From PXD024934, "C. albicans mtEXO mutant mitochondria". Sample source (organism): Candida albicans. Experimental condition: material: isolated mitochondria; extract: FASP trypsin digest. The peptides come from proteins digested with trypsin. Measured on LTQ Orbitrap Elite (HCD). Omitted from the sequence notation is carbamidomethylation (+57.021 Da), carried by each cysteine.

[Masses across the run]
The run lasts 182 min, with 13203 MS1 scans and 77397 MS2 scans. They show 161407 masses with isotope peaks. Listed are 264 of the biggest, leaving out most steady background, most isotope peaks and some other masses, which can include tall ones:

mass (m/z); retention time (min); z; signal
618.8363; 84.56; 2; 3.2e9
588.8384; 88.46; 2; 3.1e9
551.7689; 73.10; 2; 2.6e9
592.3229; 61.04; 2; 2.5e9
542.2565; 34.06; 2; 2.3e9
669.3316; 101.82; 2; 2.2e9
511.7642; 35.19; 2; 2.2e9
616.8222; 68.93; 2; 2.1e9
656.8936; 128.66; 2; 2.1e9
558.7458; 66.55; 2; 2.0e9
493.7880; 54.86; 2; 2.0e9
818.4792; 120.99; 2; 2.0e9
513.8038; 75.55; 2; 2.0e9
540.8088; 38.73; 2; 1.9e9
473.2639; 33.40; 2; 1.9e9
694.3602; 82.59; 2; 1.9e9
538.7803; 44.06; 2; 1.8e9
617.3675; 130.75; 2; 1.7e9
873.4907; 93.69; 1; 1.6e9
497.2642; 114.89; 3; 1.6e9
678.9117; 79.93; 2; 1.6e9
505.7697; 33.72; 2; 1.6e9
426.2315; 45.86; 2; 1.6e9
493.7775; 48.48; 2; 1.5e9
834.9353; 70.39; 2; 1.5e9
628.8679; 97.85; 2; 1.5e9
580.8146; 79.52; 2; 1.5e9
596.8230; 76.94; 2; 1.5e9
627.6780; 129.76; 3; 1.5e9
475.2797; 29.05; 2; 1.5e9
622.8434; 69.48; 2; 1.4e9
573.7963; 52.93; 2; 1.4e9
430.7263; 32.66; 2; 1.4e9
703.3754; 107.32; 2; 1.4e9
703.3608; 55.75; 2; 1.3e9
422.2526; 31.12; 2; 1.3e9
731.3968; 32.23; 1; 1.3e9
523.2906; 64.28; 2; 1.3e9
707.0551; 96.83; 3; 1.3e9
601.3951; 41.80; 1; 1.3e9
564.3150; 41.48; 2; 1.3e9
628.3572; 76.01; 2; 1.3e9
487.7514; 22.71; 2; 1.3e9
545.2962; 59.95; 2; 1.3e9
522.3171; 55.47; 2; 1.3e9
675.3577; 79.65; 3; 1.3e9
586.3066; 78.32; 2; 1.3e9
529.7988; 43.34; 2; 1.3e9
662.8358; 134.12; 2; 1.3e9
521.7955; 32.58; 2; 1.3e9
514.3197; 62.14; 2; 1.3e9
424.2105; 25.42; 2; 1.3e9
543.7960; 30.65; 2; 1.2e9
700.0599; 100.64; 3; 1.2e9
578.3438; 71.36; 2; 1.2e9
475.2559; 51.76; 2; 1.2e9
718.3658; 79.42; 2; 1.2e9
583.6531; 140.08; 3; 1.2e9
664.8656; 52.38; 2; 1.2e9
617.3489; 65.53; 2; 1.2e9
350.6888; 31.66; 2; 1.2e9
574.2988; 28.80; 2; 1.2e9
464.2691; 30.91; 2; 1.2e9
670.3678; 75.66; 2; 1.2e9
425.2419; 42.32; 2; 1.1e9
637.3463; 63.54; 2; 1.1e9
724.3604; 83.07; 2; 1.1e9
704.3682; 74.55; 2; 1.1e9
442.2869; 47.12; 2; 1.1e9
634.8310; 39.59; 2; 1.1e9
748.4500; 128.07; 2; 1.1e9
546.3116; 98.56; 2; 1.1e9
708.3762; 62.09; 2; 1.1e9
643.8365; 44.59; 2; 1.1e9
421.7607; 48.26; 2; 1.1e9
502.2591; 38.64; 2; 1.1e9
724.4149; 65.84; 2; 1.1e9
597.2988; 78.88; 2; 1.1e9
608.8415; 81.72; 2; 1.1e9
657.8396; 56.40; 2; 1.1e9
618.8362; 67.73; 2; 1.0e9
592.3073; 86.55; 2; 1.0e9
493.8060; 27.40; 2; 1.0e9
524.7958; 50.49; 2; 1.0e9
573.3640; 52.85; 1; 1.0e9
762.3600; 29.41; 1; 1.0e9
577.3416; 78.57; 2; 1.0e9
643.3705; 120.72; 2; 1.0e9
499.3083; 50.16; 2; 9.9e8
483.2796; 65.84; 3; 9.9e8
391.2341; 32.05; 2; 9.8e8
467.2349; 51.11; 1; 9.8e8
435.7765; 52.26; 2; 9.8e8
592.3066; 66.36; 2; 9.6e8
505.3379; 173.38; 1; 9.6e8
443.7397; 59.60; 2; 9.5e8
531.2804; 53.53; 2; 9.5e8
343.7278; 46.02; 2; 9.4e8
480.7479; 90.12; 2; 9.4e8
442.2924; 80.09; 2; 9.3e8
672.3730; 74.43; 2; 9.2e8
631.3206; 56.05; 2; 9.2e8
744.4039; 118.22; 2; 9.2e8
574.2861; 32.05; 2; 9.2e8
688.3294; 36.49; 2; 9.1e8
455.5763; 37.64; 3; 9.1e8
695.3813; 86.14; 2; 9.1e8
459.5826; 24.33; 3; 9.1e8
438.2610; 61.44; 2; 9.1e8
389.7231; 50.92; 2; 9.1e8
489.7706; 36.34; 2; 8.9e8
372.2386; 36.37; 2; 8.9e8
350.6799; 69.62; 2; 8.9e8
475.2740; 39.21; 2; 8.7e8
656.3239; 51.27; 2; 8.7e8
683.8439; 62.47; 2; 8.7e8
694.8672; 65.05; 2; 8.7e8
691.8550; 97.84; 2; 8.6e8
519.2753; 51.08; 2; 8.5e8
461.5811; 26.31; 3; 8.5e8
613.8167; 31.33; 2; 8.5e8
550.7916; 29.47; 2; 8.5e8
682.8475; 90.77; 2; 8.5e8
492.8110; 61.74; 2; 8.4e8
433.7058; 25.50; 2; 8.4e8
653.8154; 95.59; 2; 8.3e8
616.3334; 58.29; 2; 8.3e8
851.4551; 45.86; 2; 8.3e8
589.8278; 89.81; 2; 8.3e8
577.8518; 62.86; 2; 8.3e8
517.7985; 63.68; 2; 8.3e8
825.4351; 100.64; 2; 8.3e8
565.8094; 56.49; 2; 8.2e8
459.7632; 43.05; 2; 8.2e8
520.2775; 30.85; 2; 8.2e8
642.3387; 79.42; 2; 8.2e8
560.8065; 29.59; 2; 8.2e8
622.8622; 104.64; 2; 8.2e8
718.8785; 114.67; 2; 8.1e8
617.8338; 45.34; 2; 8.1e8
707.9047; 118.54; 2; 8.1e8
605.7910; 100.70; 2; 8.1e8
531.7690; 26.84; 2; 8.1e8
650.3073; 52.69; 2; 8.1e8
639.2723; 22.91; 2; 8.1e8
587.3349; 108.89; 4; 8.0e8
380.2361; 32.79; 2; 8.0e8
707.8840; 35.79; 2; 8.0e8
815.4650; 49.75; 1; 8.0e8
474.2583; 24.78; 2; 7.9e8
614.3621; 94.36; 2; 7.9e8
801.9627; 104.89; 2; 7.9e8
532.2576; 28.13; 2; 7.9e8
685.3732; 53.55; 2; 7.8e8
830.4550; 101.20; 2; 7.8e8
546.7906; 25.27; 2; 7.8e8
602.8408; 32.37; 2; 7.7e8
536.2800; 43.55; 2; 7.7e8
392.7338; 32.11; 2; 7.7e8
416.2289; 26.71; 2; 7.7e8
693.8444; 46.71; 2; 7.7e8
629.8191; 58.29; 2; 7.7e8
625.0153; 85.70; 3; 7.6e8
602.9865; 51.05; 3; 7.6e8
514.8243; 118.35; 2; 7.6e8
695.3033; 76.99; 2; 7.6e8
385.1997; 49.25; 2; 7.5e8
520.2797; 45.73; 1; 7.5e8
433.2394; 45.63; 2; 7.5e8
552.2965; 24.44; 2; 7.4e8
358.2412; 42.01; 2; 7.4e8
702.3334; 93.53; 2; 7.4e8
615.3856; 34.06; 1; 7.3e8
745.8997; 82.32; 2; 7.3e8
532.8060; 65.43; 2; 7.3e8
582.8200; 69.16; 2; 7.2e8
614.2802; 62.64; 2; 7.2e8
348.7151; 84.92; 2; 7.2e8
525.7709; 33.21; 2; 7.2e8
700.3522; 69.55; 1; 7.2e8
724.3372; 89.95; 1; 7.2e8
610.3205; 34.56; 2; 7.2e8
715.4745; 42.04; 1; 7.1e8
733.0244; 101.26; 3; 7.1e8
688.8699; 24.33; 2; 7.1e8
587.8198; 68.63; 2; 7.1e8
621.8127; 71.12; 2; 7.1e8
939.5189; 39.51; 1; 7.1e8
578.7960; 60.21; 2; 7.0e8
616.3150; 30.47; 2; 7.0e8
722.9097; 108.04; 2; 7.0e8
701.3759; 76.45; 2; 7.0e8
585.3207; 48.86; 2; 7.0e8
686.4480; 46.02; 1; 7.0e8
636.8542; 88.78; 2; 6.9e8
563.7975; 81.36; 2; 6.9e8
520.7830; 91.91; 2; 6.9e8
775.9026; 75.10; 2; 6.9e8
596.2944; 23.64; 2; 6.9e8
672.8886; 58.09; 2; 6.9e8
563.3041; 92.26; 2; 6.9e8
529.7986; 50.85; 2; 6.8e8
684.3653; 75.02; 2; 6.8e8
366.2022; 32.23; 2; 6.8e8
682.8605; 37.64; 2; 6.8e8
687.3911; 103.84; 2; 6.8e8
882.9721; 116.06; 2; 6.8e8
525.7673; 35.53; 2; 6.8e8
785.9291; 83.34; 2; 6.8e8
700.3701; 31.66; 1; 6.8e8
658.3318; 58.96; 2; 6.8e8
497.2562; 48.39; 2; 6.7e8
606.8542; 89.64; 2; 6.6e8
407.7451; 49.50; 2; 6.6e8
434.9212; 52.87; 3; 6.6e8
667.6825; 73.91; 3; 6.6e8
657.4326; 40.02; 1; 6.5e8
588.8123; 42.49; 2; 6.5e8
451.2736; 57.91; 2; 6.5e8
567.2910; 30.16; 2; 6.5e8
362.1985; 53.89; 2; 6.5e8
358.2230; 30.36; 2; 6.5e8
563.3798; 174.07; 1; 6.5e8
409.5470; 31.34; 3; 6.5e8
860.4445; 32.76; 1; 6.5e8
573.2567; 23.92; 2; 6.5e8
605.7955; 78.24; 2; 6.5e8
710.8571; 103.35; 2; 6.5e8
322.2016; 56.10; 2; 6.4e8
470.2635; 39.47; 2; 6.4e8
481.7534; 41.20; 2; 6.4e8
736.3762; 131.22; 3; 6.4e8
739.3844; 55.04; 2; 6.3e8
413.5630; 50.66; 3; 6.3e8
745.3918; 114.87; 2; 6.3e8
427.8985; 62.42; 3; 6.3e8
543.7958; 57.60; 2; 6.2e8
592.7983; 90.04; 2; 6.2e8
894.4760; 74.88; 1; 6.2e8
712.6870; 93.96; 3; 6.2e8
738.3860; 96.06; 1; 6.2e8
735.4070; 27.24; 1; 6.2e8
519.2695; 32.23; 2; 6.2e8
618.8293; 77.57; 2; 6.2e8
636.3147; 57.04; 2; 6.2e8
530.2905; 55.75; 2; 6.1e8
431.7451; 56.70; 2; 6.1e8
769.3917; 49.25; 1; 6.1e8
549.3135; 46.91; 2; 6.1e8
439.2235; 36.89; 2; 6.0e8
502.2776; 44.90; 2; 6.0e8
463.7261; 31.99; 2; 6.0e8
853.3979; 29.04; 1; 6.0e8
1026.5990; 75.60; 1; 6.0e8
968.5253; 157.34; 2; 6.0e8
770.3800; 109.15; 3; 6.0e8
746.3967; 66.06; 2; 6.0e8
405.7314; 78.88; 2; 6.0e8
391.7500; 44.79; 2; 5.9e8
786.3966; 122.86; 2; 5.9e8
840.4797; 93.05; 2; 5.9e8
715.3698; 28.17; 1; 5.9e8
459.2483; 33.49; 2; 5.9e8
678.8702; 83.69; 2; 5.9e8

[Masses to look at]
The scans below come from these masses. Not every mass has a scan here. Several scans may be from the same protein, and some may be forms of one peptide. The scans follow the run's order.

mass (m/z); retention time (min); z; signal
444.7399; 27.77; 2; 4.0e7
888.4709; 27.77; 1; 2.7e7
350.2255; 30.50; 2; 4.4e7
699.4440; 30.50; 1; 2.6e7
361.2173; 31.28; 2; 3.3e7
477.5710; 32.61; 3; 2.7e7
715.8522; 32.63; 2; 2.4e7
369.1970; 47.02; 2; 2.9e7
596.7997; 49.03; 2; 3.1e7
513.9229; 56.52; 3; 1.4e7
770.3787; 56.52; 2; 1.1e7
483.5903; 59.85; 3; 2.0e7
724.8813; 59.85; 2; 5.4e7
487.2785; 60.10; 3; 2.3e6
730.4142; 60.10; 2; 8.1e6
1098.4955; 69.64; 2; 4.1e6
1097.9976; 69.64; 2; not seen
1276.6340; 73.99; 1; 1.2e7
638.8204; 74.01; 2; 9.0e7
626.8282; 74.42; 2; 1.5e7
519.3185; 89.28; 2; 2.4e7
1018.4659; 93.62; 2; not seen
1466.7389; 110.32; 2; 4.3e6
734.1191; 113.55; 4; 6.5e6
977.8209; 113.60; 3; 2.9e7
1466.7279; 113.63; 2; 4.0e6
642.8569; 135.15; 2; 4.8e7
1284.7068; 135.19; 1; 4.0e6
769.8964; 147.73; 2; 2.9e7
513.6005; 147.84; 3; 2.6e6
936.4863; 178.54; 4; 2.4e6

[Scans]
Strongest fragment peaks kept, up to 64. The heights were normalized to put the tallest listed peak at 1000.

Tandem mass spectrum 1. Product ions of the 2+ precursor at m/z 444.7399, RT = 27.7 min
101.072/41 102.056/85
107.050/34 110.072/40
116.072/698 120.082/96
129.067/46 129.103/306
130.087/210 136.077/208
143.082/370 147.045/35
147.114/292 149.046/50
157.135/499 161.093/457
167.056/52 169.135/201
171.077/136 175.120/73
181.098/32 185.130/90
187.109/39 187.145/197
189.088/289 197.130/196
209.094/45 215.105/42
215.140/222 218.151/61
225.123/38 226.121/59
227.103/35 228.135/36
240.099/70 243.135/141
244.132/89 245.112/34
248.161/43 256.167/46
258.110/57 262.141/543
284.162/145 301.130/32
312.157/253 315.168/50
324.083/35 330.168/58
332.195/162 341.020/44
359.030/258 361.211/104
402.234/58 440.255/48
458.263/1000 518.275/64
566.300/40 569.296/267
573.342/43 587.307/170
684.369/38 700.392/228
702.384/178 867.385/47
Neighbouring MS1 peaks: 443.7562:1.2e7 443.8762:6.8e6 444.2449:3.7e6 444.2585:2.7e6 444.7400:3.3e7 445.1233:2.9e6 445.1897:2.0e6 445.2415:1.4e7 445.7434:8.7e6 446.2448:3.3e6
Peaks accounted for:
y1 +K	147.11
y2 +D	262.14
y3 +V	361.21
y4 +P	458.26
y5 +E	587.31
y6 +L	700.39
b2 +ST	189.09
y1-H2O	129.10
y1-NH3	130.09
y2-H2O	244.13
y2-NH3	245.11
y4-H2O	440.26
y5-H2O	569.30
b2-H2O	171.08
b3-H2O	284.16
a2	161.09
internal-PV-CO	169.14
internal-VD-CO	187.11
internal-TL-CO	187.15
internal-PV	197.13
internal-EP-H2O	209.09
internal-VD	215.11
internal-TL	215.14
internal-LE-H2O	225.12
internal-EP	227.10
internal-LE	243.14
internal-PVD	312.16
immonium E	102.06
Proposed sequence: STLEPVDK
Probability correct: 99%
Alternative assignments: nothing close
Source protein: Heat shock protein SSA2 (SSA2, P46587)

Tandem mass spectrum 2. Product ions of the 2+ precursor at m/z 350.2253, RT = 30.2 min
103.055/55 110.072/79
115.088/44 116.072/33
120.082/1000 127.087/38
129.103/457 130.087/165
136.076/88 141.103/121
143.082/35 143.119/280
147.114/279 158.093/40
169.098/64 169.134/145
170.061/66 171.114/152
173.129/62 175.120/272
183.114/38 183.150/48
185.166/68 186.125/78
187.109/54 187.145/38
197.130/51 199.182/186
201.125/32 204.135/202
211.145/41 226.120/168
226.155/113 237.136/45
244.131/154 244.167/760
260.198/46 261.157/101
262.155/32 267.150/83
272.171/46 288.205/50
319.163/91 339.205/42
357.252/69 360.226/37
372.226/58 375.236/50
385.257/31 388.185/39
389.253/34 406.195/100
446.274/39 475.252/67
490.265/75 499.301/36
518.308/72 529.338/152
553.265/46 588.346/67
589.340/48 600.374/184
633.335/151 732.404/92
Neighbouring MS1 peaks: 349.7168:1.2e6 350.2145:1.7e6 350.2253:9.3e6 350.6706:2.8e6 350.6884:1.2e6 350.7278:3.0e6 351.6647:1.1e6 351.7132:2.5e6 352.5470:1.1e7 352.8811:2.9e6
Peaks accounted for:
y1 +K	147.11
y2 +P	244.17
y3 +L	357.25
y5 +AT	529.34
y6 +A	600.37
b2 +VA	171.11
y1-H2O	129.10
y1-NH3	130.09
y2-H2O	226.16
a2	143.12
internal-AAT-H2O	226.12
internal-AAT	244.13
Proposed sequence: VAATLPK
Probability correct: 99%
Alternative assignments: nothing close
Source protein: Glucose-inactivated glycerol proton symporter (HGT10, Q5A8J5)

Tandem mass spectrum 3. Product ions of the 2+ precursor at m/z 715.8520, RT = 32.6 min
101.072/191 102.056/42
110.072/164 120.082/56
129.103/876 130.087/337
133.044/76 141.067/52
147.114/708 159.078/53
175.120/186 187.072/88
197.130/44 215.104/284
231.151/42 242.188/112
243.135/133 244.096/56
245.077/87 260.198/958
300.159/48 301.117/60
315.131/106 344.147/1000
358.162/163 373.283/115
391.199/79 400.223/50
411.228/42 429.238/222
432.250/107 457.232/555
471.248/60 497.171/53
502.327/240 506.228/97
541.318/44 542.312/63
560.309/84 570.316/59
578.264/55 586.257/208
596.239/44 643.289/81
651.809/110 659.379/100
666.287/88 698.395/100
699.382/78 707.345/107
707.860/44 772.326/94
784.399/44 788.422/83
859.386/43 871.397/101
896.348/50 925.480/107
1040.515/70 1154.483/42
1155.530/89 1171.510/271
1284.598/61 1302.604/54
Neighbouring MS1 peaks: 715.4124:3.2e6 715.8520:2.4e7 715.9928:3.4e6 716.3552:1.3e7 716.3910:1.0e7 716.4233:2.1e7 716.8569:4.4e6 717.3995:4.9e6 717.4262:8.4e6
Peaks accounted for:
y1 +K	147.11
y2 +I	260.20
y4 +GD	432.25
y5 +Q	560.31
y6 +V	659.38
y7 +E	788.42
y8 +H	925.48
y9 +D	1040.52
y10 +D	1155.53
y10++	578.26
y11 +F	1302.60
y11++	651.81
b3 +KFD	391.20
b4 +D	506.23
b5 +H	643.29
b6 +E	772.33
b7 +V	871.40
b10 +QGD	1171.51
b10++	586.26
b11 +I	1284.60
y1-H2O	129.10
y1-NH3	130.09
y2-H2O	242.19
b10-NH3	1154.48
precursor-NH3++	707.35
internal-QGD	301.12
immonium Q	101.07
immonium E	102.06
immonium H	110.07
immonium F	120.08
Proposed sequence: KFDDHEVQGDIK
Probability correct: 99%
Alternative assignments: nothing close
Source protein: Heat shock protein SSA2 (SSA2, P46587)

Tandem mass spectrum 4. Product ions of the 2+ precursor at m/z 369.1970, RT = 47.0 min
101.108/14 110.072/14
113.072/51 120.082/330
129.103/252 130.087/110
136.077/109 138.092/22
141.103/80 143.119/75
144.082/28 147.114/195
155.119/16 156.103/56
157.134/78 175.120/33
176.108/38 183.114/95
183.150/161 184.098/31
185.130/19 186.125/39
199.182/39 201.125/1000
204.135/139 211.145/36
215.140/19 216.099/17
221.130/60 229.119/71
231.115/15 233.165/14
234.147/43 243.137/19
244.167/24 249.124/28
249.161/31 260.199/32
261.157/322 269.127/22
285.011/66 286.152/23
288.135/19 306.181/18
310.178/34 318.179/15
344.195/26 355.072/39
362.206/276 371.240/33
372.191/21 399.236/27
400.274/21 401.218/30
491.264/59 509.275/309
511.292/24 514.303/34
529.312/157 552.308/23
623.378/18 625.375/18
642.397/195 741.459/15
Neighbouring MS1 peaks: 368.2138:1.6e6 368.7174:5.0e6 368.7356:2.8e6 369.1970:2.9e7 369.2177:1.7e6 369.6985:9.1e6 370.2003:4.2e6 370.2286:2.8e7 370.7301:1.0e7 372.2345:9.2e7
Peaks accounted for:
y1 +K	147.11
y2 +G	204.14
y3 +G	261.16
y4 +T	362.21
y5 +F	509.28
b2 +DL	229.12
y1-H2O	129.10
y1-NH3	130.09
y2-H2O	186.13
y4-H2O	344.20
y5-H2O	491.26
a2	201.13
internal-TGG	216.10
internal-FT-CO	221.13
internal-FT-H2O	231.12
internal-FT	249.12
immonium K	101.11
immonium F	120.08
Proposed sequence: DLFTGGK
Probability correct: 99%
Alternative assignments: nothing close
Source protein: Glucose-inactivated glycerol proton symporter (HGT10, Q5A8J5)

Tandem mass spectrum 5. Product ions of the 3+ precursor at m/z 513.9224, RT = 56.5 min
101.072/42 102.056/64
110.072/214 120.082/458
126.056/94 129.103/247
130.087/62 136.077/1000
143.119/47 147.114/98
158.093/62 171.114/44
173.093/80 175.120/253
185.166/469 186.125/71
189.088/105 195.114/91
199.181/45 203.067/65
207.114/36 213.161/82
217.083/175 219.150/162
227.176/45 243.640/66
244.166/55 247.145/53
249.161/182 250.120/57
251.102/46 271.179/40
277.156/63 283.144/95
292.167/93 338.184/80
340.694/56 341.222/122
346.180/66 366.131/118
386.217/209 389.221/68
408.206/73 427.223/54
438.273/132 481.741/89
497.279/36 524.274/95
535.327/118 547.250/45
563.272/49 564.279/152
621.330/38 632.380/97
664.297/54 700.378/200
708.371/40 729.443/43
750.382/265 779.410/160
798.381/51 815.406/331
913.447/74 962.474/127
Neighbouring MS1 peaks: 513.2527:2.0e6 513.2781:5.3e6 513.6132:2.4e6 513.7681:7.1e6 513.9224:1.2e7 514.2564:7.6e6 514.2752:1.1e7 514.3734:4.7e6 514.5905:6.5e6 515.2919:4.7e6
Peaks accounted for:
y1 +R	175.12
y3 +PN	386.22
y6 +GKE	700.38
y7 +N(+0.98)	815.41
y7++	408.21
y8 +F	962.47
y8++	481.74
y9++ +Y	563.27
y11++ +SD	664.30
b2 +LV	213.16
y1-NH3	158.09
y7-NH3	798.38
a2	185.17
internal-GK	186.13
internal-SD	203.07
internal-SDY	366.13
immonium E	102.06
immonium F	120.08
immonium Y	136.08
Proposed sequence: LVSDYFN(+0.98)GKEPNR
Probability correct: 99%
Alternative assignments: nothing close
Source protein: Heat shock protein SSA2 (SSA2, P46587)

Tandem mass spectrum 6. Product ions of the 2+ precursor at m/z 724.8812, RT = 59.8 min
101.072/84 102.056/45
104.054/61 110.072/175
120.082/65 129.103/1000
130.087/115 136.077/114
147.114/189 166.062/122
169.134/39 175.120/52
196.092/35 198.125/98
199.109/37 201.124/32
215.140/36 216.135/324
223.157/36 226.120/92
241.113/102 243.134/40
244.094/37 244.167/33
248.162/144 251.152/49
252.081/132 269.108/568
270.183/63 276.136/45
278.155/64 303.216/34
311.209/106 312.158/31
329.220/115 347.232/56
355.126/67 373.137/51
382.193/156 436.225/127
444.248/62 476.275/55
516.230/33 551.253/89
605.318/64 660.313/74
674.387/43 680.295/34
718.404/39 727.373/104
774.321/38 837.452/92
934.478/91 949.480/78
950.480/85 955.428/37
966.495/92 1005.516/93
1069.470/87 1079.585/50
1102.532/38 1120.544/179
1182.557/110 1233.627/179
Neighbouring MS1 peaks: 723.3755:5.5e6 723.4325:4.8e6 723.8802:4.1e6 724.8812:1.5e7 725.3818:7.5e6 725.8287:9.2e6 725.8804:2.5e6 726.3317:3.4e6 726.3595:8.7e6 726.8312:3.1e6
Peaks accounted for:
y1 +K	147.11
y2 +T	248.16
y3 +V	347.23
y4 +E	476.28
y5 +E	605.32
y6 +I	718.40
y8 +SE	934.48
y9 +A	1005.52
y10 +D	1120.54
y11 +L	1233.63
b2 +SK	216.14
b3 +L	329.22
b4 +D	444.25
b10	1102.53
y1-H2O	129.10
y1-NH3	130.09
b2-H2O	198.13
b2-NH3	199.11
b3-H2O	311.21
immonium E	102.06
Proposed sequence: SKLDASEIEEVTK
Probability correct: 99%
Alternative assignments: nothing close
Source protein: Heat shock protein SSA2 (SSA2, P46587)

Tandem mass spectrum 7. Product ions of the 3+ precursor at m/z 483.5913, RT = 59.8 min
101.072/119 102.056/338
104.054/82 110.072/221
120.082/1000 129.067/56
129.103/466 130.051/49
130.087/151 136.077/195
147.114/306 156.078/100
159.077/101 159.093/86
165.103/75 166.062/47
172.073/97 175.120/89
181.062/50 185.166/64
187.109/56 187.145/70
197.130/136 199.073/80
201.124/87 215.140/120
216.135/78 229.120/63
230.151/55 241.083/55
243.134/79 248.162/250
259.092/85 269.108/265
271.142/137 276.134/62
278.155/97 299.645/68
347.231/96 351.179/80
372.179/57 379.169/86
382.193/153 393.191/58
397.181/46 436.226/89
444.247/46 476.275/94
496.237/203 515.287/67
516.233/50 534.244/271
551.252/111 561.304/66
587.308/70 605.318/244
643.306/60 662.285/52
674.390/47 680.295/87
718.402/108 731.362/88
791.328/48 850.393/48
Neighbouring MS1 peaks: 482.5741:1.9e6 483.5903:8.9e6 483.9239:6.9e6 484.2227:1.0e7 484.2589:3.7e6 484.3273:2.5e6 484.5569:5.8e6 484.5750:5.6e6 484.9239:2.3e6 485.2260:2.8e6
The same neutral mass as scan 6, in a different charge state and at about the same time. Shared peaks include scan 6's b2, b4, y1, y2, y3, y4, y5 and y6.
Peaks accounted for:
y1 +K	147.11
y2 +T	248.16
y3 +V	347.23
y4 +E	476.28
y5 +E	605.32
y6 +I	718.40
b2 +SK	216.14
b4 +LD	444.25
b5 +A	515.29
b7 +SE	731.36
y1-H2O	129.10
y1-NH3	130.09
y2-H2O	230.15
y5-H2O	587.31
internal-EIE	372.18
immonium E	102.06
Proposed sequence: SKLDASEIEEVTK
Probability correct: 99%
Alternative assignments: nothing close
Source protein: Heat shock protein SSA2 (SSA2, P46587)

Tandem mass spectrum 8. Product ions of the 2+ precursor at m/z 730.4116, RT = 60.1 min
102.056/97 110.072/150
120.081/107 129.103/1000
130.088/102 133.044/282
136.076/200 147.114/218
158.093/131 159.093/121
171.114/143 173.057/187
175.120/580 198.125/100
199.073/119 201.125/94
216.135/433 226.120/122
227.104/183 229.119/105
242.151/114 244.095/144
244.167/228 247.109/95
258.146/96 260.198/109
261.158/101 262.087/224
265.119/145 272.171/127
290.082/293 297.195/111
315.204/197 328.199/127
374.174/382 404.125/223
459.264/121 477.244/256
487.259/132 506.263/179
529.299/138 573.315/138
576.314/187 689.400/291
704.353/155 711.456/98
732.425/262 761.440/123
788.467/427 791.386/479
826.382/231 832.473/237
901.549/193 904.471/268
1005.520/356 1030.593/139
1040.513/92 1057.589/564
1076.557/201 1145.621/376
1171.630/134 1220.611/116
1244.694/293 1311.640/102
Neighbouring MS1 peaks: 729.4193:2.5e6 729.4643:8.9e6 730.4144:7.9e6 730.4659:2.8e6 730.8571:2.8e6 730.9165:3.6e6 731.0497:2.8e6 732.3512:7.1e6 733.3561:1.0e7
Peaks accounted for:
y1 +R	175.12
y5	477.24
y6 +V	576.31
y7 +L	689.40
y8 +V	788.47
y9 +I	901.55
y10 +E	1030.59
y11 +D	1145.62
y11++	573.32
y12 +V	1244.69
b2 +SK	216.14
b3 +V	315.20
y1-NH3	158.09
b2-H2O	198.13
b3-H2O	297.20
immonium E	102.06
Proposed sequence: SKVDEIVLVGGSTR
Probability correct: 99%
Alternative assignments: nothing close
Source protein: Heat shock protein SSA2 (SSA2, P46587)
Likely co-fragmented peptide: CENPQACTVLLR, 2+, precursor 730.86. Ions: b2 290.08, b3 404.13, y6 761.44, y7 832.47, y9 1057.59, y10 1171.63

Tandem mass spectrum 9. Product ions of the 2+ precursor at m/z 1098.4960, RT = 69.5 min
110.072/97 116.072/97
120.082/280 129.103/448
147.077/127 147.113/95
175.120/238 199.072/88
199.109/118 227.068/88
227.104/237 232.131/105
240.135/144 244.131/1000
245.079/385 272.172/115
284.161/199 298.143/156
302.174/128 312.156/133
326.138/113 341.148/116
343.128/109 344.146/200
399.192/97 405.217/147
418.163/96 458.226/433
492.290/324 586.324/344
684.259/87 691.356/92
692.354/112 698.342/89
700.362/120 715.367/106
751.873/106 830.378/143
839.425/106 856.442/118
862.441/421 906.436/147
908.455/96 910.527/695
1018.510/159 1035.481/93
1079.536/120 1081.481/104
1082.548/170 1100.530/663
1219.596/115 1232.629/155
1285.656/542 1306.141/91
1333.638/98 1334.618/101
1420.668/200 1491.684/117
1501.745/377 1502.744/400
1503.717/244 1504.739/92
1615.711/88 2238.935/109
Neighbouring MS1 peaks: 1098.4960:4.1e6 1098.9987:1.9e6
Peaks accounted for:
y2 +NV	232.13
y4 +PE	458.23
y5 +K	586.32
y6 +E	715.37
y7 +F	862.44
y9 +GV	1018.51
y11 +SN	1219.60
y12 +N	1333.64
y13 +S	1420.67
y14 +A	1491.68
b2 +ED	245.08
b3 +V	344.15
y6-NH3	698.34
b2-H2O	227.07
b3-H2O	326.14
internal-PEN	341.15
internal-FEK	405.22
immonium F	120.08
Proposed sequence: EDVSDGTASNSNGVFEKPENV selected as M+1
Probability correct: 99%
Alternative assignments: nothing close
Source protein: Glucose-inactivated glycerol proton symporter (HGT10, Q5A8J5)

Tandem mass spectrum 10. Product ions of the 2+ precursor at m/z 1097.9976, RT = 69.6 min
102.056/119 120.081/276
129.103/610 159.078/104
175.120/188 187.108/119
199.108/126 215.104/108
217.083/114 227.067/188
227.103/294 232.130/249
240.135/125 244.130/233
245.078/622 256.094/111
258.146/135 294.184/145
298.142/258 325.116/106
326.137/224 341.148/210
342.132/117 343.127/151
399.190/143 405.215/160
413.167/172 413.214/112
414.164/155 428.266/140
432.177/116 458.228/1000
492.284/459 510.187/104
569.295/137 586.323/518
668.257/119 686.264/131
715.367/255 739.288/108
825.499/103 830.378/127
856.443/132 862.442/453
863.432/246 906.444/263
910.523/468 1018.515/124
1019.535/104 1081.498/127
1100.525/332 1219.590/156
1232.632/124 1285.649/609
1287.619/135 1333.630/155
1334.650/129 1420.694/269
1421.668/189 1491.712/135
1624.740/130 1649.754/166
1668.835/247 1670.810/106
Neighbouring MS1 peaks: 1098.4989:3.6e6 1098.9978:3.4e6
Peaks accounted for:
y2 +NV	232.13
y4 +PE	458.23
y5 +K	586.32
y6 +E	715.37
y7 +F	862.44
y9 +GV	1018.52
y11 +SN	1219.59
y12 +N	1333.63
y13 +S	1420.69
y14 +A	1491.71
y16 +GT	1649.75
b2 +ED	245.08
y2-NH3	215.10
y5-NH3	569.30
b2-H2O	227.07
b3-H2O	326.14
b4-H2O	413.17
b7-H2O	686.26
a1	102.06
a2	217.08
internal-GT	159.08
internal-VS	187.11
internal-PE-CO	199.11
internal-PE	227.10
internal-EK-H2O	240.14
internal-EK	258.15
internal-PEN	341.15
internal-FEK	405.22
immonium F	120.08
Proposed sequence: EDVSDGTASNSNGVFEKPENV
Probability correct: 99%
Alternative assignments: nothing close
Source protein: Glucose-inactivated glycerol proton symporter (HGT10, Q5A8J5)

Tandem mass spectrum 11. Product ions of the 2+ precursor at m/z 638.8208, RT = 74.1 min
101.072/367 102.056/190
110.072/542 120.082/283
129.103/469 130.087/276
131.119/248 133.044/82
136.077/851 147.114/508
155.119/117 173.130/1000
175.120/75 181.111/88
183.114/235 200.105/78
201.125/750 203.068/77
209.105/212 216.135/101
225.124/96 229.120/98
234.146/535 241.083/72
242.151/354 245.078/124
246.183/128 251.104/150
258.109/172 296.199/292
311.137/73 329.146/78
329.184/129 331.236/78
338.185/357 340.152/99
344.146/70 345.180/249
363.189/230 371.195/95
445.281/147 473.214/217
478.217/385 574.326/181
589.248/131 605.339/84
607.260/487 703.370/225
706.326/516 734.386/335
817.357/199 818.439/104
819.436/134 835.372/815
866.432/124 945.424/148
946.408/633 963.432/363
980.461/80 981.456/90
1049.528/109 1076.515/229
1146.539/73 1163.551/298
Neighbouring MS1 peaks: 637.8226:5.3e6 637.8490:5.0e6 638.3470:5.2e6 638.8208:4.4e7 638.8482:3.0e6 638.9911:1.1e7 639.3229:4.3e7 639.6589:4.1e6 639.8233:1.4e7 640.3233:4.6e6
Peaks accounted for:
y1 +K	147.11
y2 +S	234.15
y3 +E	363.19
y4 +D	478.22
y5 +E	607.26
y6 +V	706.33
y7 +E	835.37
y8 +Q	963.43
y9 +L	1076.52
y10 +S	1163.55
b2 +LS	201.13
y1-H2O	129.10
y1-NH3	130.09
y2-H2O	216.14
y3-H2O	345.18
y5-H2O	589.25
y7-H2O	817.36
y8-H2O	945.42
y8-NH3	946.41
y8-H2O++	473.21
b2-H2O	183.11
b3-H2O	296.20
a2	173.13
internal-EV	229.12
internal-LQ	242.15
internal-ED	245.08
internal-QE	258.11
internal-SLQ	329.18
internal-VED	344.15
internal-LQE	371.20
immonium Q	101.07
immonium E	102.06
Proposed sequence: LSLQEVEDESK
Probability correct: 99%
Alternative assignments: nothing close
Source protein: Glucose-inactivated glycerol proton symporter (HGT10, Q5A8J5)
Likely co-fragmented peptide: TVHPIGEISDYEEAQVK, 3+, precursor 638.99. Ions: y2 246.18, b3 338.19, y4 445.28, y5 574.33, y6 703.37, b7 734.39, y7 866.43, y8 981.46, b10 1049.53

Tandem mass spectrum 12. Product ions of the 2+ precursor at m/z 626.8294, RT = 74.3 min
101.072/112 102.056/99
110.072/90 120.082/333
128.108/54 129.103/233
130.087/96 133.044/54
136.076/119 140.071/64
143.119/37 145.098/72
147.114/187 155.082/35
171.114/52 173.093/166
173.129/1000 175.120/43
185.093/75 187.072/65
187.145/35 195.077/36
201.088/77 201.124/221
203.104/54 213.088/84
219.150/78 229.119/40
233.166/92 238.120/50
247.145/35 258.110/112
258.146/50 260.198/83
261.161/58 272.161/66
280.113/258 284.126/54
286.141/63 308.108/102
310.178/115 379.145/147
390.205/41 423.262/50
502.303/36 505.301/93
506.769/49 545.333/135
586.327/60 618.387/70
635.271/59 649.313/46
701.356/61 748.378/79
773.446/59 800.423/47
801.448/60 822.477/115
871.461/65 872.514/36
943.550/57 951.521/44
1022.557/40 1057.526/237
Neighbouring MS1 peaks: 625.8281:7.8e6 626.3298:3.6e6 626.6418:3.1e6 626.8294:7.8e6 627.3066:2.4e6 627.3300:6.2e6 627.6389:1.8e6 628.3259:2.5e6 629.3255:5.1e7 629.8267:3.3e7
Peaks accounted for:
y1 +K	147.11
y5	505.30
y6 +L	618.39
y8 +GF	822.48
y9 +E	951.52
y10 +A	1022.56
b6	635.27
y1-H2O	129.10
y1-NH3	130.09
b2-H2O	213.09
b3-H2O	284.13
a1	102.06
a2	203.10
internal-AEG	258.11
internal-LGT	272.16
immonium F	120.08
Proposed sequence: ETAEGFLGTTVK
Probability correct: 99%
Alternative assignments: nothing close
Source protein: Heat shock protein SSA2 (SSA2, P46587)

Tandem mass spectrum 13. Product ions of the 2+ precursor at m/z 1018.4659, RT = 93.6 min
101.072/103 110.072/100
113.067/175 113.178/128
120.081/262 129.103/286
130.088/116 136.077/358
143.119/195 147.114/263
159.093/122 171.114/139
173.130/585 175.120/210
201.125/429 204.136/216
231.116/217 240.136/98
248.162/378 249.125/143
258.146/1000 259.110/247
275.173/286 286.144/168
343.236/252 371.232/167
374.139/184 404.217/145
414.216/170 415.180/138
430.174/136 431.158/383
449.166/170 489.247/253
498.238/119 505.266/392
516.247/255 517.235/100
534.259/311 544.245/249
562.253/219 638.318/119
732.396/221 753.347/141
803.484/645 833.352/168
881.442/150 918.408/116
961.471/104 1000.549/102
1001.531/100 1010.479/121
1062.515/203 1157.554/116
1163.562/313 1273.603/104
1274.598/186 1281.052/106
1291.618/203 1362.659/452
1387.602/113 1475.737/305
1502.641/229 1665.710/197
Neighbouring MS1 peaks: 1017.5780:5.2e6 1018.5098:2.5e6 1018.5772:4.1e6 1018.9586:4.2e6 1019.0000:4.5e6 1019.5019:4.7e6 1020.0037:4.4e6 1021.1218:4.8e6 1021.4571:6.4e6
Peaks accounted for:
y1 +K	147.11
y2 +T	248.16
y5 +NFE	638.32
y6 +D	753.35
y7 +K	881.44
y8 +E	1010.48
y9 +F	1157.55
y11 +DD	1387.60
y12 +D	1502.64
y13 +Y	1665.71
y13++	833.35
y15++ +GL	918.41
b2 +SL	201.13
b3 +G	258.15
b4 +L	371.23
y1-H2O	129.10
y1-NH3	130.09
b3-H2O	240.14
a2	173.13
a4	343.24
immonium F	120.08
immonium Y	136.08
Proposed sequence: SLGLYDDDFEKDNFETK
Probability correct: 99%
Alternative assignments: nothing close
Source protein: Glucose-inactivated glycerol proton symporter (HGT10, Q5A8J5)
Likely co-fragmented peptide: EFNGIIAQTTNDNITEAGK, 2+, precursor 1018.51. Ions: y2 204.14, y3 275.17, y4 404.22, y5 505.27, y7 732.40, y9 961.47, y10 1062.52, y11 1163.56, y12 1291.62, y13 1362.66, y14 1475.74

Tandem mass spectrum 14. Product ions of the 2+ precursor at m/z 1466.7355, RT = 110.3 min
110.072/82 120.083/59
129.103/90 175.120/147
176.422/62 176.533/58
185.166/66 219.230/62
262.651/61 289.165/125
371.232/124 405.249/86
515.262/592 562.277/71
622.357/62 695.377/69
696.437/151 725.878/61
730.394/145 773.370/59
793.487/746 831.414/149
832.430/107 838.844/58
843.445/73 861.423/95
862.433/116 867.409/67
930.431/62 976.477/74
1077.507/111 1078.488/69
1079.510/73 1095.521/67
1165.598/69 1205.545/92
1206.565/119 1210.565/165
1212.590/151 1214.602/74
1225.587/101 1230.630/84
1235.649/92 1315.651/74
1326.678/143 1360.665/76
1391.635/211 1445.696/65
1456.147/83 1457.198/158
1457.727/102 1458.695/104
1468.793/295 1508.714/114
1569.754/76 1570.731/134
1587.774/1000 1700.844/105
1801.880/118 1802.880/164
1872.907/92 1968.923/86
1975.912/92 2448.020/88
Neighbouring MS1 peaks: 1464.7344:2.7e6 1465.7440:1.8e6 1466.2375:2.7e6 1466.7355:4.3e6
Peaks accounted for:
y1 +R	175.12
y2 +N	289.17
y4 +PE	515.26
y6 +SK	730.39
y7 +M	861.42
y9 +SE	1077.51
y10 +Q	1205.55
y11 +W	1391.64
y13 +PV	1587.77
y14 +I	1700.84
y15 +T	1801.88
y16 +A	1872.91
b4	371.23
b9	843.45
b13	1230.63
y13-H2O	1569.75
y13-NH3	1570.73
b8-NH3	695.38
b13-H2O	1212.59
b14-NH3	1326.68
a2	185.17
precursor-NH3++	1457.20
y7 M+1	862.43
y15 M+1	1802.88
Proposed sequence: VITGIGNGMNTATIPVWQSEMSKPENR selected as M+2
Probability correct: 90%
Alternative assignments: VITGIGNGMN(+0.98)TATIPVWQSEMSKPENR selected as M+1, probability 5%
The 1 Da shift has two readings: isotope or deamidation.
Source protein: Glucose-inactivated glycerol proton symporter (HGT10, Q5A8J5)

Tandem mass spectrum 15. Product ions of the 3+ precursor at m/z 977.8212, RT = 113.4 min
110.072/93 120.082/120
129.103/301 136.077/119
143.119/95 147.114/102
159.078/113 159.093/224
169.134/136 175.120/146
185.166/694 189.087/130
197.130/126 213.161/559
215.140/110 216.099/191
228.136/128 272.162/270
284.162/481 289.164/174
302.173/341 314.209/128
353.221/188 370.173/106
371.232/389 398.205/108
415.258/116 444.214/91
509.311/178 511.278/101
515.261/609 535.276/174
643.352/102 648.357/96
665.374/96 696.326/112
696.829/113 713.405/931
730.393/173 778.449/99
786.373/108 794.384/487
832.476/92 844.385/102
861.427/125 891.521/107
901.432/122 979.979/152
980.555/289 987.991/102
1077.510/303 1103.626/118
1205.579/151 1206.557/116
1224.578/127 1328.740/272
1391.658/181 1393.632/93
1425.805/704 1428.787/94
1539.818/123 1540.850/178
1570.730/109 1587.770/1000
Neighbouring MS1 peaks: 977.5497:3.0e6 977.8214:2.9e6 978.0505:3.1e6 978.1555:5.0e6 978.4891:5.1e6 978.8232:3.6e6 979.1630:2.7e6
Peaks accounted for:
y1 +R	175.12
y2 +N	289.16
y4 +PE	515.26
y5 +K	643.35
y6 +S	730.39
y7 +M	861.43
y9 +SE	1077.51
y10 +Q	1205.58
y11 +W	1391.66
y11++	696.33
y13 +PV	1587.77
y13++	794.38
y22++	1224.58
b2 +VI	213.16
b3 +T	314.21
b4 +G	371.23
y13-NH3	1570.73
b4-H2O	353.22
a2	185.17
internal-TG	159.08
internal-PV-CO	169.13
internal-PV	197.13
internal-IT	215.14
internal-NT	216.10
internal-GIG	228.14
internal-ITG	272.16
immonium W	159.09
y11++ M+1	696.83
Proposed sequence: VITGIGN(+0.98)GMNTATIPVWQSEMSKPENR
Probability correct: 50%
Alternative assignments: VITGIGNGMN(+0.98)TATIPVWQSEMSKPENR, probability 10%
The fragments leave the site open.
Source protein: Glucose-inactivated glycerol proton symporter (HGT10, Q5A8J5), if the peptide is right

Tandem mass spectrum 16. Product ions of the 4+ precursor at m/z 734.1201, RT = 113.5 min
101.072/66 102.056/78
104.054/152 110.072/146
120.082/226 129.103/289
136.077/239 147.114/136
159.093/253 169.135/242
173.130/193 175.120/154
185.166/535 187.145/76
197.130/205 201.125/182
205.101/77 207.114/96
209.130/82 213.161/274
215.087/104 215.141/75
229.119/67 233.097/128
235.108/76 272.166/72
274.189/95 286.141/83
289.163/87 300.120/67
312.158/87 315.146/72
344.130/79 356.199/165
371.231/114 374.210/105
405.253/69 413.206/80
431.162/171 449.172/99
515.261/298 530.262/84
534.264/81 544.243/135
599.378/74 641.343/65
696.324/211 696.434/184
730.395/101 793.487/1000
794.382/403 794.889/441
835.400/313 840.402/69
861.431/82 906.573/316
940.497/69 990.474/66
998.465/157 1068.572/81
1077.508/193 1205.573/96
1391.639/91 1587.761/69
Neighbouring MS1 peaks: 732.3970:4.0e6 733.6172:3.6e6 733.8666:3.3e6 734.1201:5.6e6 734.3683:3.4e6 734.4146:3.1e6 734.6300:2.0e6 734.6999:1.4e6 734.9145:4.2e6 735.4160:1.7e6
Peaks accounted for:
y1 +R	175.12
y2 +N	289.16
y4 +PE	515.26
y6 +SK	730.40
y7 +M	861.43
y8 +E	990.47
y9 +S	1077.51
y10 +Q	1205.57
y11 +W	1391.64
y11++	696.32
y13 +PV	1587.76
y13++	794.38
b2 +VI	213.16
b4 +TG	371.23
a2	185.17
internal-IGN(+0.98)	286.14
immonium Q	101.07
immonium E	102.06
immonium M	104.05
immonium W	159.09
y13++ M+1	794.89
Proposed sequence: VITGIGN(+0.98)GMNTATIPVWQSEMSKPENR selected as M+2
Probability correct: 75%
Alternative assignments: VITGIGNGMN(+0.98)TATIPVWQSEMSKPENR selected as M+2, probability 10%
Source protein: Glucose-inactivated glycerol proton symporter (HGT10, Q5A8J5)

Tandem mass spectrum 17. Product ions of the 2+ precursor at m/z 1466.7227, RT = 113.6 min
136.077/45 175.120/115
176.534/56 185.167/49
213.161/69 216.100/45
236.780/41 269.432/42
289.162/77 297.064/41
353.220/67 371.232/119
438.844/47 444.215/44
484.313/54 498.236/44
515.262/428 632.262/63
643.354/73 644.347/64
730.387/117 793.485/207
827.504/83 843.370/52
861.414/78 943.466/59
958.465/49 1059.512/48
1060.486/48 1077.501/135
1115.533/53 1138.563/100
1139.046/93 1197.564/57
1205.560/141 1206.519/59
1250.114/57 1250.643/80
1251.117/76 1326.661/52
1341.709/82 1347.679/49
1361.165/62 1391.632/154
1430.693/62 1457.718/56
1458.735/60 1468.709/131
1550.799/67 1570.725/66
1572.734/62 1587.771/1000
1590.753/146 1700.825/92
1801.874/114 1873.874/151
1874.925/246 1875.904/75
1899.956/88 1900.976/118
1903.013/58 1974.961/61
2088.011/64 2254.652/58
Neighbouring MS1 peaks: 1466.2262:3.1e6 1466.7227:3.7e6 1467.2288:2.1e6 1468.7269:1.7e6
Peaks accounted for:
y1 +R	175.12
y2 +N	289.16
y4 +PE	515.26
y5 +K	643.35
y6 +S	730.39
y7 +M	861.41
y9 +SE	1077.50
y10 +Q	1205.56
y11 +W	1391.63
y13 +PV	1587.77
y14 +I	1700.83
y15 +T	1801.87
y18 +NTA	2088.01
y20++ +GM	1138.56
b2 +VI	213.16
b4 +TG	371.23
b5 +I	484.31
b10	958.47
b11 +T	1059.51
y4-NH3	498.24
y9-NH3	1060.49
y13-NH3	1570.73
b4-H2O	353.22
b14-H2O	1326.66
a2	185.17
precursor-NH3++	1457.72
internal-NT	216.10
Proposed sequence: VITGIGN(+0.98)GMNTATIPVWQSEMSKPENR selected as M+1
Probability correct: 80%
Alternative assignments: VITGIGNGMN(+0.98)TATIPVWQSEMSKPENR selected as M+1, probability 5%
Source protein: Glucose-inactivated glycerol proton symporter (HGT10, Q5A8J5)

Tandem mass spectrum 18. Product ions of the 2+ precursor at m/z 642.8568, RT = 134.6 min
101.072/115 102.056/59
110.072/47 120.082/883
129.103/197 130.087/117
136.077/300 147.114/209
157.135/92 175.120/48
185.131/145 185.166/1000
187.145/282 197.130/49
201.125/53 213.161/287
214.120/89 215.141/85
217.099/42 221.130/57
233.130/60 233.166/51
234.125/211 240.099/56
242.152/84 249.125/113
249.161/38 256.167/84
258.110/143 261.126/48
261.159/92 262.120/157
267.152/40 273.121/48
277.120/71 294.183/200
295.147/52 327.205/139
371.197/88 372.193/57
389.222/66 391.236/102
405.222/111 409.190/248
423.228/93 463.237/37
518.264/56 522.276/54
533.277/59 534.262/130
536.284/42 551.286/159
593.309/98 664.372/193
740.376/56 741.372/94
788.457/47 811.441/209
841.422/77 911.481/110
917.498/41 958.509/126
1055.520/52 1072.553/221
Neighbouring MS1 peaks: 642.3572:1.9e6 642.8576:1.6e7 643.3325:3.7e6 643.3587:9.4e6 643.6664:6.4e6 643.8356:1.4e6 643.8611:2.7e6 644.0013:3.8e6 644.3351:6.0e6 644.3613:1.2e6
Peaks accounted for:
y1 +K	147.11
y2 +F	294.18
y3 +E	423.23
y4 +Q	551.29
y5 +I	664.37
y6 +F	811.44
y7 +F	958.51
y8 +N	1072.55
b2 +LV	213.16
b3 +N	327.21
y1-H2O	129.10
y1-NH3	130.09
y4-H2O	533.28
y4-NH3	534.26
y8-NH3	1055.52
a2	185.17
internal-VN	214.12
internal-NF-CO	234.13
internal-QE-H2O	240.10
internal-IQ	242.15
internal-EF-CO	249.13
internal-QE	258.11
internal-NF	262.12
internal-FF-CO	267.15
internal-EF	277.12
internal-FF	295.15
internal-IQE	371.20
internal-FIQ	389.22
internal-NFF	409.19
internal-FIQE	518.26
internal-NFFI	522.28
immonium Q	101.07
immonium E	102.06
immonium F	120.08
Proposed sequence: LVNFFIQEFK
Probability correct: 99%
Alternative assignments: nothing close
Source protein: Heat shock protein SSA2 (SSA2, P46587) (or a close relative)

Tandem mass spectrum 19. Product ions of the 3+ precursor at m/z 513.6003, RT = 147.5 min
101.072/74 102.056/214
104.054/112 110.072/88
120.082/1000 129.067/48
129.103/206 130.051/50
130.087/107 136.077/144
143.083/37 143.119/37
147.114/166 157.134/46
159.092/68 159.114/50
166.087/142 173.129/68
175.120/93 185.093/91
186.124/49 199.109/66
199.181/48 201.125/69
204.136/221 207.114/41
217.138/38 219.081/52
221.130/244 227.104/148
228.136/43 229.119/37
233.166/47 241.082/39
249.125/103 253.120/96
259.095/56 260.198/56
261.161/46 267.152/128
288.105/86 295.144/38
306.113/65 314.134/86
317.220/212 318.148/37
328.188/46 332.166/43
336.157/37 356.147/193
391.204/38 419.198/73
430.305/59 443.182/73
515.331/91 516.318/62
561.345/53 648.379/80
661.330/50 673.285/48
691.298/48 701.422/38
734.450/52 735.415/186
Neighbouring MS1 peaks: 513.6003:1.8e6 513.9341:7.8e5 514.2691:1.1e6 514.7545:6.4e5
Peaks accounted for:
y1 +K	147.11
y2 +G	204.14
y3 +L	317.22
y3++	159.11
y4 +I	430.31
y5 +M	561.35
y6 +S	648.38
y7 +S	735.42
b2 +TF	249.13
b3 +S	336.16
b6 +PEE	691.30
y1-H2O	129.10
y1-NH3	130.09
y2-H2O	186.12
b3-H2O	318.15
b6-H2O	673.29
a2	221.13
internal-IS-CO	173.13
internal-SP	185.09
internal-PE-CO	199.11
internal-IS	201.13
internal-SM	219.08
internal-PE	227.10
internal-EE-H2O	241.08
internal-EE	259.10
internal-SSM-H2O	288.11
internal-SSM	306.11
internal-SMI	332.17
internal-PEE	356.15
internal-ISSM	419.20
internal-SPEE	443.18
immonium E	102.06
immonium M	104.05
immonium F	120.08
Proposed sequence: TFSPEEISSMILGK
Probability correct: 99%
Alternative assignments: nothing close
Source protein: Heat shock protein SSA2 (SSA2, P46587)

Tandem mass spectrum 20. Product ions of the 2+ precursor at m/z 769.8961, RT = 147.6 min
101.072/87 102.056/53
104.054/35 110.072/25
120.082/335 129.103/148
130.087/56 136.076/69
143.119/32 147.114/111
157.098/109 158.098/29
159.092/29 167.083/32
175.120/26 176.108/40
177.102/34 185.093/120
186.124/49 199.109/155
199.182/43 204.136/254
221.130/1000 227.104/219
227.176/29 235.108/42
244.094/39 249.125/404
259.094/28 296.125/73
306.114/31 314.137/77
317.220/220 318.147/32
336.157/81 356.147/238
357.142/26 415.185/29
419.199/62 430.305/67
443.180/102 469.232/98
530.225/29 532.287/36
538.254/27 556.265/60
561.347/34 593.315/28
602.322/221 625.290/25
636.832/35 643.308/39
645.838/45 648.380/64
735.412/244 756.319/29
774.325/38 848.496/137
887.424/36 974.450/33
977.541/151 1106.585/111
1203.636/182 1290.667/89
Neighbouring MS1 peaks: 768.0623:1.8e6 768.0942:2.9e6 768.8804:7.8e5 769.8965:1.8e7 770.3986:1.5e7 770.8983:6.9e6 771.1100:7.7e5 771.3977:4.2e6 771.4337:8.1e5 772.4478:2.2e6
The same neutral mass as scan 19, at another charge and at about the same time. The peaks in common include scan 19's b3, y1, y2, y3, y4, y5, y6 and y7.
Peaks accounted for:
y1 +K	147.11
y2 +G	204.14
y3 +L	317.22
y4 +I	430.31
y5 +M	561.35
y6 +S	648.38
y7 +S	735.41
y8 +I	848.50
y9 +E	977.54
y10 +E	1106.59
y11 +P	1203.64
y11++	602.32
y12 +S	1290.67
y12++	645.84
b2 +TF	249.13
b3 +S	336.16
y1-H2O	129.10
y1-NH3	130.09
y2-H2O	186.12
y11-H2O++	593.32
y12-H2O++	636.83
b3-H2O	318.15
a2	221.13
internal-SP-CO	157.10
internal-SP-H2O	167.08
internal-SP	185.09
internal-PE-CO	199.11
internal-IL-CO	199.18
internal-PE	227.10
internal-IL	227.18
internal-FS	235.11
internal-EE	259.09
internal-SPE-H2O	296.13
internal-SSM	306.11
internal-SPE	314.14
internal-PEE	356.15
internal-ISSM	419.20
internal-SPEE	443.18
internal-PEEI	469.23
internal-PEEIS	556.27
immonium E	102.06
immonium M	104.05
immonium F	120.08
Proposed sequence: TFSPEEISSMILGK
Probability correct: 99%
Alternative assignments: nothing close
Source protein: Heat shock protein SSA2 (SSA2, P46587)

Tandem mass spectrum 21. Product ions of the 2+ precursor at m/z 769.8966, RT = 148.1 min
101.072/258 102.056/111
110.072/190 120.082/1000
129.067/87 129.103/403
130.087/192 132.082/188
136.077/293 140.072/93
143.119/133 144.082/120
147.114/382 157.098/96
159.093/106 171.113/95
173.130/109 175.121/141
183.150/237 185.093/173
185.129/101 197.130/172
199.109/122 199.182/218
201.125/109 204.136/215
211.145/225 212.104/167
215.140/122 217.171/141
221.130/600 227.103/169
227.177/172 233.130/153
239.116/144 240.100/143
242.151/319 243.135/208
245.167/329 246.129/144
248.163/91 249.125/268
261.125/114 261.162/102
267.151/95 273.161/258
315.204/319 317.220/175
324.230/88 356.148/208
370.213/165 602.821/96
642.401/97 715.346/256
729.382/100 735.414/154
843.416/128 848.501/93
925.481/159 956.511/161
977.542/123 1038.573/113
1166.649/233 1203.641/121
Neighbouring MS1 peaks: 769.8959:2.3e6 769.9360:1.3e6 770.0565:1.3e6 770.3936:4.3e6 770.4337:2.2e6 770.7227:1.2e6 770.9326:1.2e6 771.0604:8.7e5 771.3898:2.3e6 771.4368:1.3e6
Same neutral mass as scan 19, at another charge. Shared peaks include that scan's b2, y1, y2, y3 and y7.
Peaks accounted for:
y1 +K	147.11
y2 +G	204.14
y3 +L	317.22
y7	735.41
y8 +I	848.50
y9 +E	977.54
y11 +PE	1203.64
b2 +TF	249.13
y1-H2O	129.10
y1-NH3	130.09
a2	221.13
internal-PEE	356.15
immonium E	102.06
immonium F	120.08
Proposed sequence: TFSPEEISSMILGK
Probability correct: 99%
Alternative assignments: nothing close
Source protein: Heat shock protein SSA2 (SSA2, P46587)

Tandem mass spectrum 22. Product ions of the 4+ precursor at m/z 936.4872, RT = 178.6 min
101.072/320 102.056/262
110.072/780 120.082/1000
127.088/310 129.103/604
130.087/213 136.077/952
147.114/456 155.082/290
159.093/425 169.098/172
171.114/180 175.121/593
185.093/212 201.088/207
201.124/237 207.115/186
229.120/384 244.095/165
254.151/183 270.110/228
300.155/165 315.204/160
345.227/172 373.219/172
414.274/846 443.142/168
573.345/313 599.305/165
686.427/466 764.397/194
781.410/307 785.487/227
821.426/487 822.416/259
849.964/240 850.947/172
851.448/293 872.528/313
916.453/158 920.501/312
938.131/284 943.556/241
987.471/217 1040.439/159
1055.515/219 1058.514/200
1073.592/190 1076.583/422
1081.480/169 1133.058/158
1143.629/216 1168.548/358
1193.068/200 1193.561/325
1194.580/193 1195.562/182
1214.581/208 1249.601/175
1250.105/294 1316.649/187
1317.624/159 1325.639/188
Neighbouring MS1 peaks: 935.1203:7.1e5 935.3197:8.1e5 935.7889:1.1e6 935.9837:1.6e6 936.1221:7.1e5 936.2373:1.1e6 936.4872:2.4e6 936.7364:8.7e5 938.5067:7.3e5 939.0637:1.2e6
Peaks accounted for:
y1 +R	175.12
y3 +AV	345.23
y5 +ID	573.35
y6 +I	686.43
y7 +V	785.49
y8 +S	872.53
y9 +A	943.56
y11 +AE	1143.63
b22++	1193.07
b23++ +I	1249.60
b9-NH3	1055.52
b25-H2O++	1325.64
internal-TTP	300.16
internal-PDDD	443.14
immonium E	102.06
immonium F	120.08
b22++ M+1	1193.56
b23++ M+1	1250.11
Proposed sequence: DRKPEAFEVLAALNDTTPDDDAIVAEASVIIDAVR selected as M+3
Probability correct: 65%
Alternative assignments: DRKPEAFEVLAALN(+0.98)DTTPDDDAIVAEASVIIDAVR selected as M+2, probability 25%
The 1 Da shift has two readings: isotope or deamidation.
Source protein: Glucose-inactivated glycerol proton symporter (HGT10, Q5A8J5)

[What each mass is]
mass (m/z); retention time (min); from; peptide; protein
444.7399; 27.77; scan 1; STLEPVDK; SSA2
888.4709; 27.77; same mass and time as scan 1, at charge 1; STLEPVDK; SSA2
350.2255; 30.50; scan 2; VAATLPK; HGT10
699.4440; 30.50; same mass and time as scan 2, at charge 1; VAATLPK; HGT10
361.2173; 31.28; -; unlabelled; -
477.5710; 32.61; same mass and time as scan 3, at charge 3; KFDDHEVQGDIK; SSA2
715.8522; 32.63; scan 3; KFDDHEVQGDIK; SSA2
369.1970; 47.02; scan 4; DLFTGGK; HGT10
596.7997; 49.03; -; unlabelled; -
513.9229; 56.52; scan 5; LVSDYFN(+0.98)GKEPNR; SSA2
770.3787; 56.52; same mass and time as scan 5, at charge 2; LVSDYFN(+0.98)GKEPNR; SSA2
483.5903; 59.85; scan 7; SKLDASEIEEVTK; SSA2
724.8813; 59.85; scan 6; SKLDASEIEEVTK; SSA2
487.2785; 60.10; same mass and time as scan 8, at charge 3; SKVDEIVLVGGSTR; SSA2
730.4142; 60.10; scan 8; SKVDEIVLVGGSTR; SSA2
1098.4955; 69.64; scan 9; EDVSDGTASNSNGVFEKPENV selected as M+1; HGT10
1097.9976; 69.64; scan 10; EDVSDGTASNSNGVFEKPENV; HGT10
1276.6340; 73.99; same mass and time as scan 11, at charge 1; LSLQEVEDESK; HGT10
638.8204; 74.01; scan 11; LSLQEVEDESK; HGT10
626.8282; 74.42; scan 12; ETAEGFLGTTVK; SSA2
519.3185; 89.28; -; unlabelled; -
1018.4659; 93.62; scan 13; SLGLYDDDFEKDNFETK; HGT10
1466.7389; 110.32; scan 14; VITGIGNGMNTATIPVWQSEMSKPENR selected as M+2; HGT10
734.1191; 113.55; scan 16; VITGIGN(+0.98)GMNTATIPVWQSEMSKPENR selected as M+2 (uncertain); HGT10
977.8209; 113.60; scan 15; VITGIGN(+0.98)GMNTATIPVWQSEMSKPENR (only a guess); HGT10, if the peptide is right
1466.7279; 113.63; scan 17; VITGIGN(+0.98)GMNTATIPVWQSEMSKPENR selected as M+1 (uncertain); HGT10
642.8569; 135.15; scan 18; LVNFFIQEFK; SSA2 (or a close relative)
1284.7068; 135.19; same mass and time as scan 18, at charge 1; LVNFFIQEFK; SSA2 (or a close relative)
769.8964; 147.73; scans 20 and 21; TFSPEEISSMILGK; SSA2
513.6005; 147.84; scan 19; TFSPEEISSMILGK; SSA2
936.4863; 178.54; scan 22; DRKPEAFEVLAALNDTTPDDDAIVAEASVIIDAVR selected as M+3 (uncertain); HGT10

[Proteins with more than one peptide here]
- Scans 1, 3, 5, 6, 7, 8, 12, 18, 19, 20 and 21: 8 peptides of Heat shock protein SSA2 (SSA2, P46587). These scans cover residues 75-86, 111-124, 127-138, 235-244, 310-317, 327-340, 347-359 and 558-570 of its 645 residues. 1 of the peptides could also come from a close relative.
- Scans 2, 4, 9, 10, 11, 13, 14, 16, 17 and 22: 7 peptides of Glucose-inactivated glycerol proton symporter (HGT10, Q5A8J5). These scans cover residues 130-156, 222-256, 267-273 and 491-546 of its 546 residues. Scan 15 may belong here too.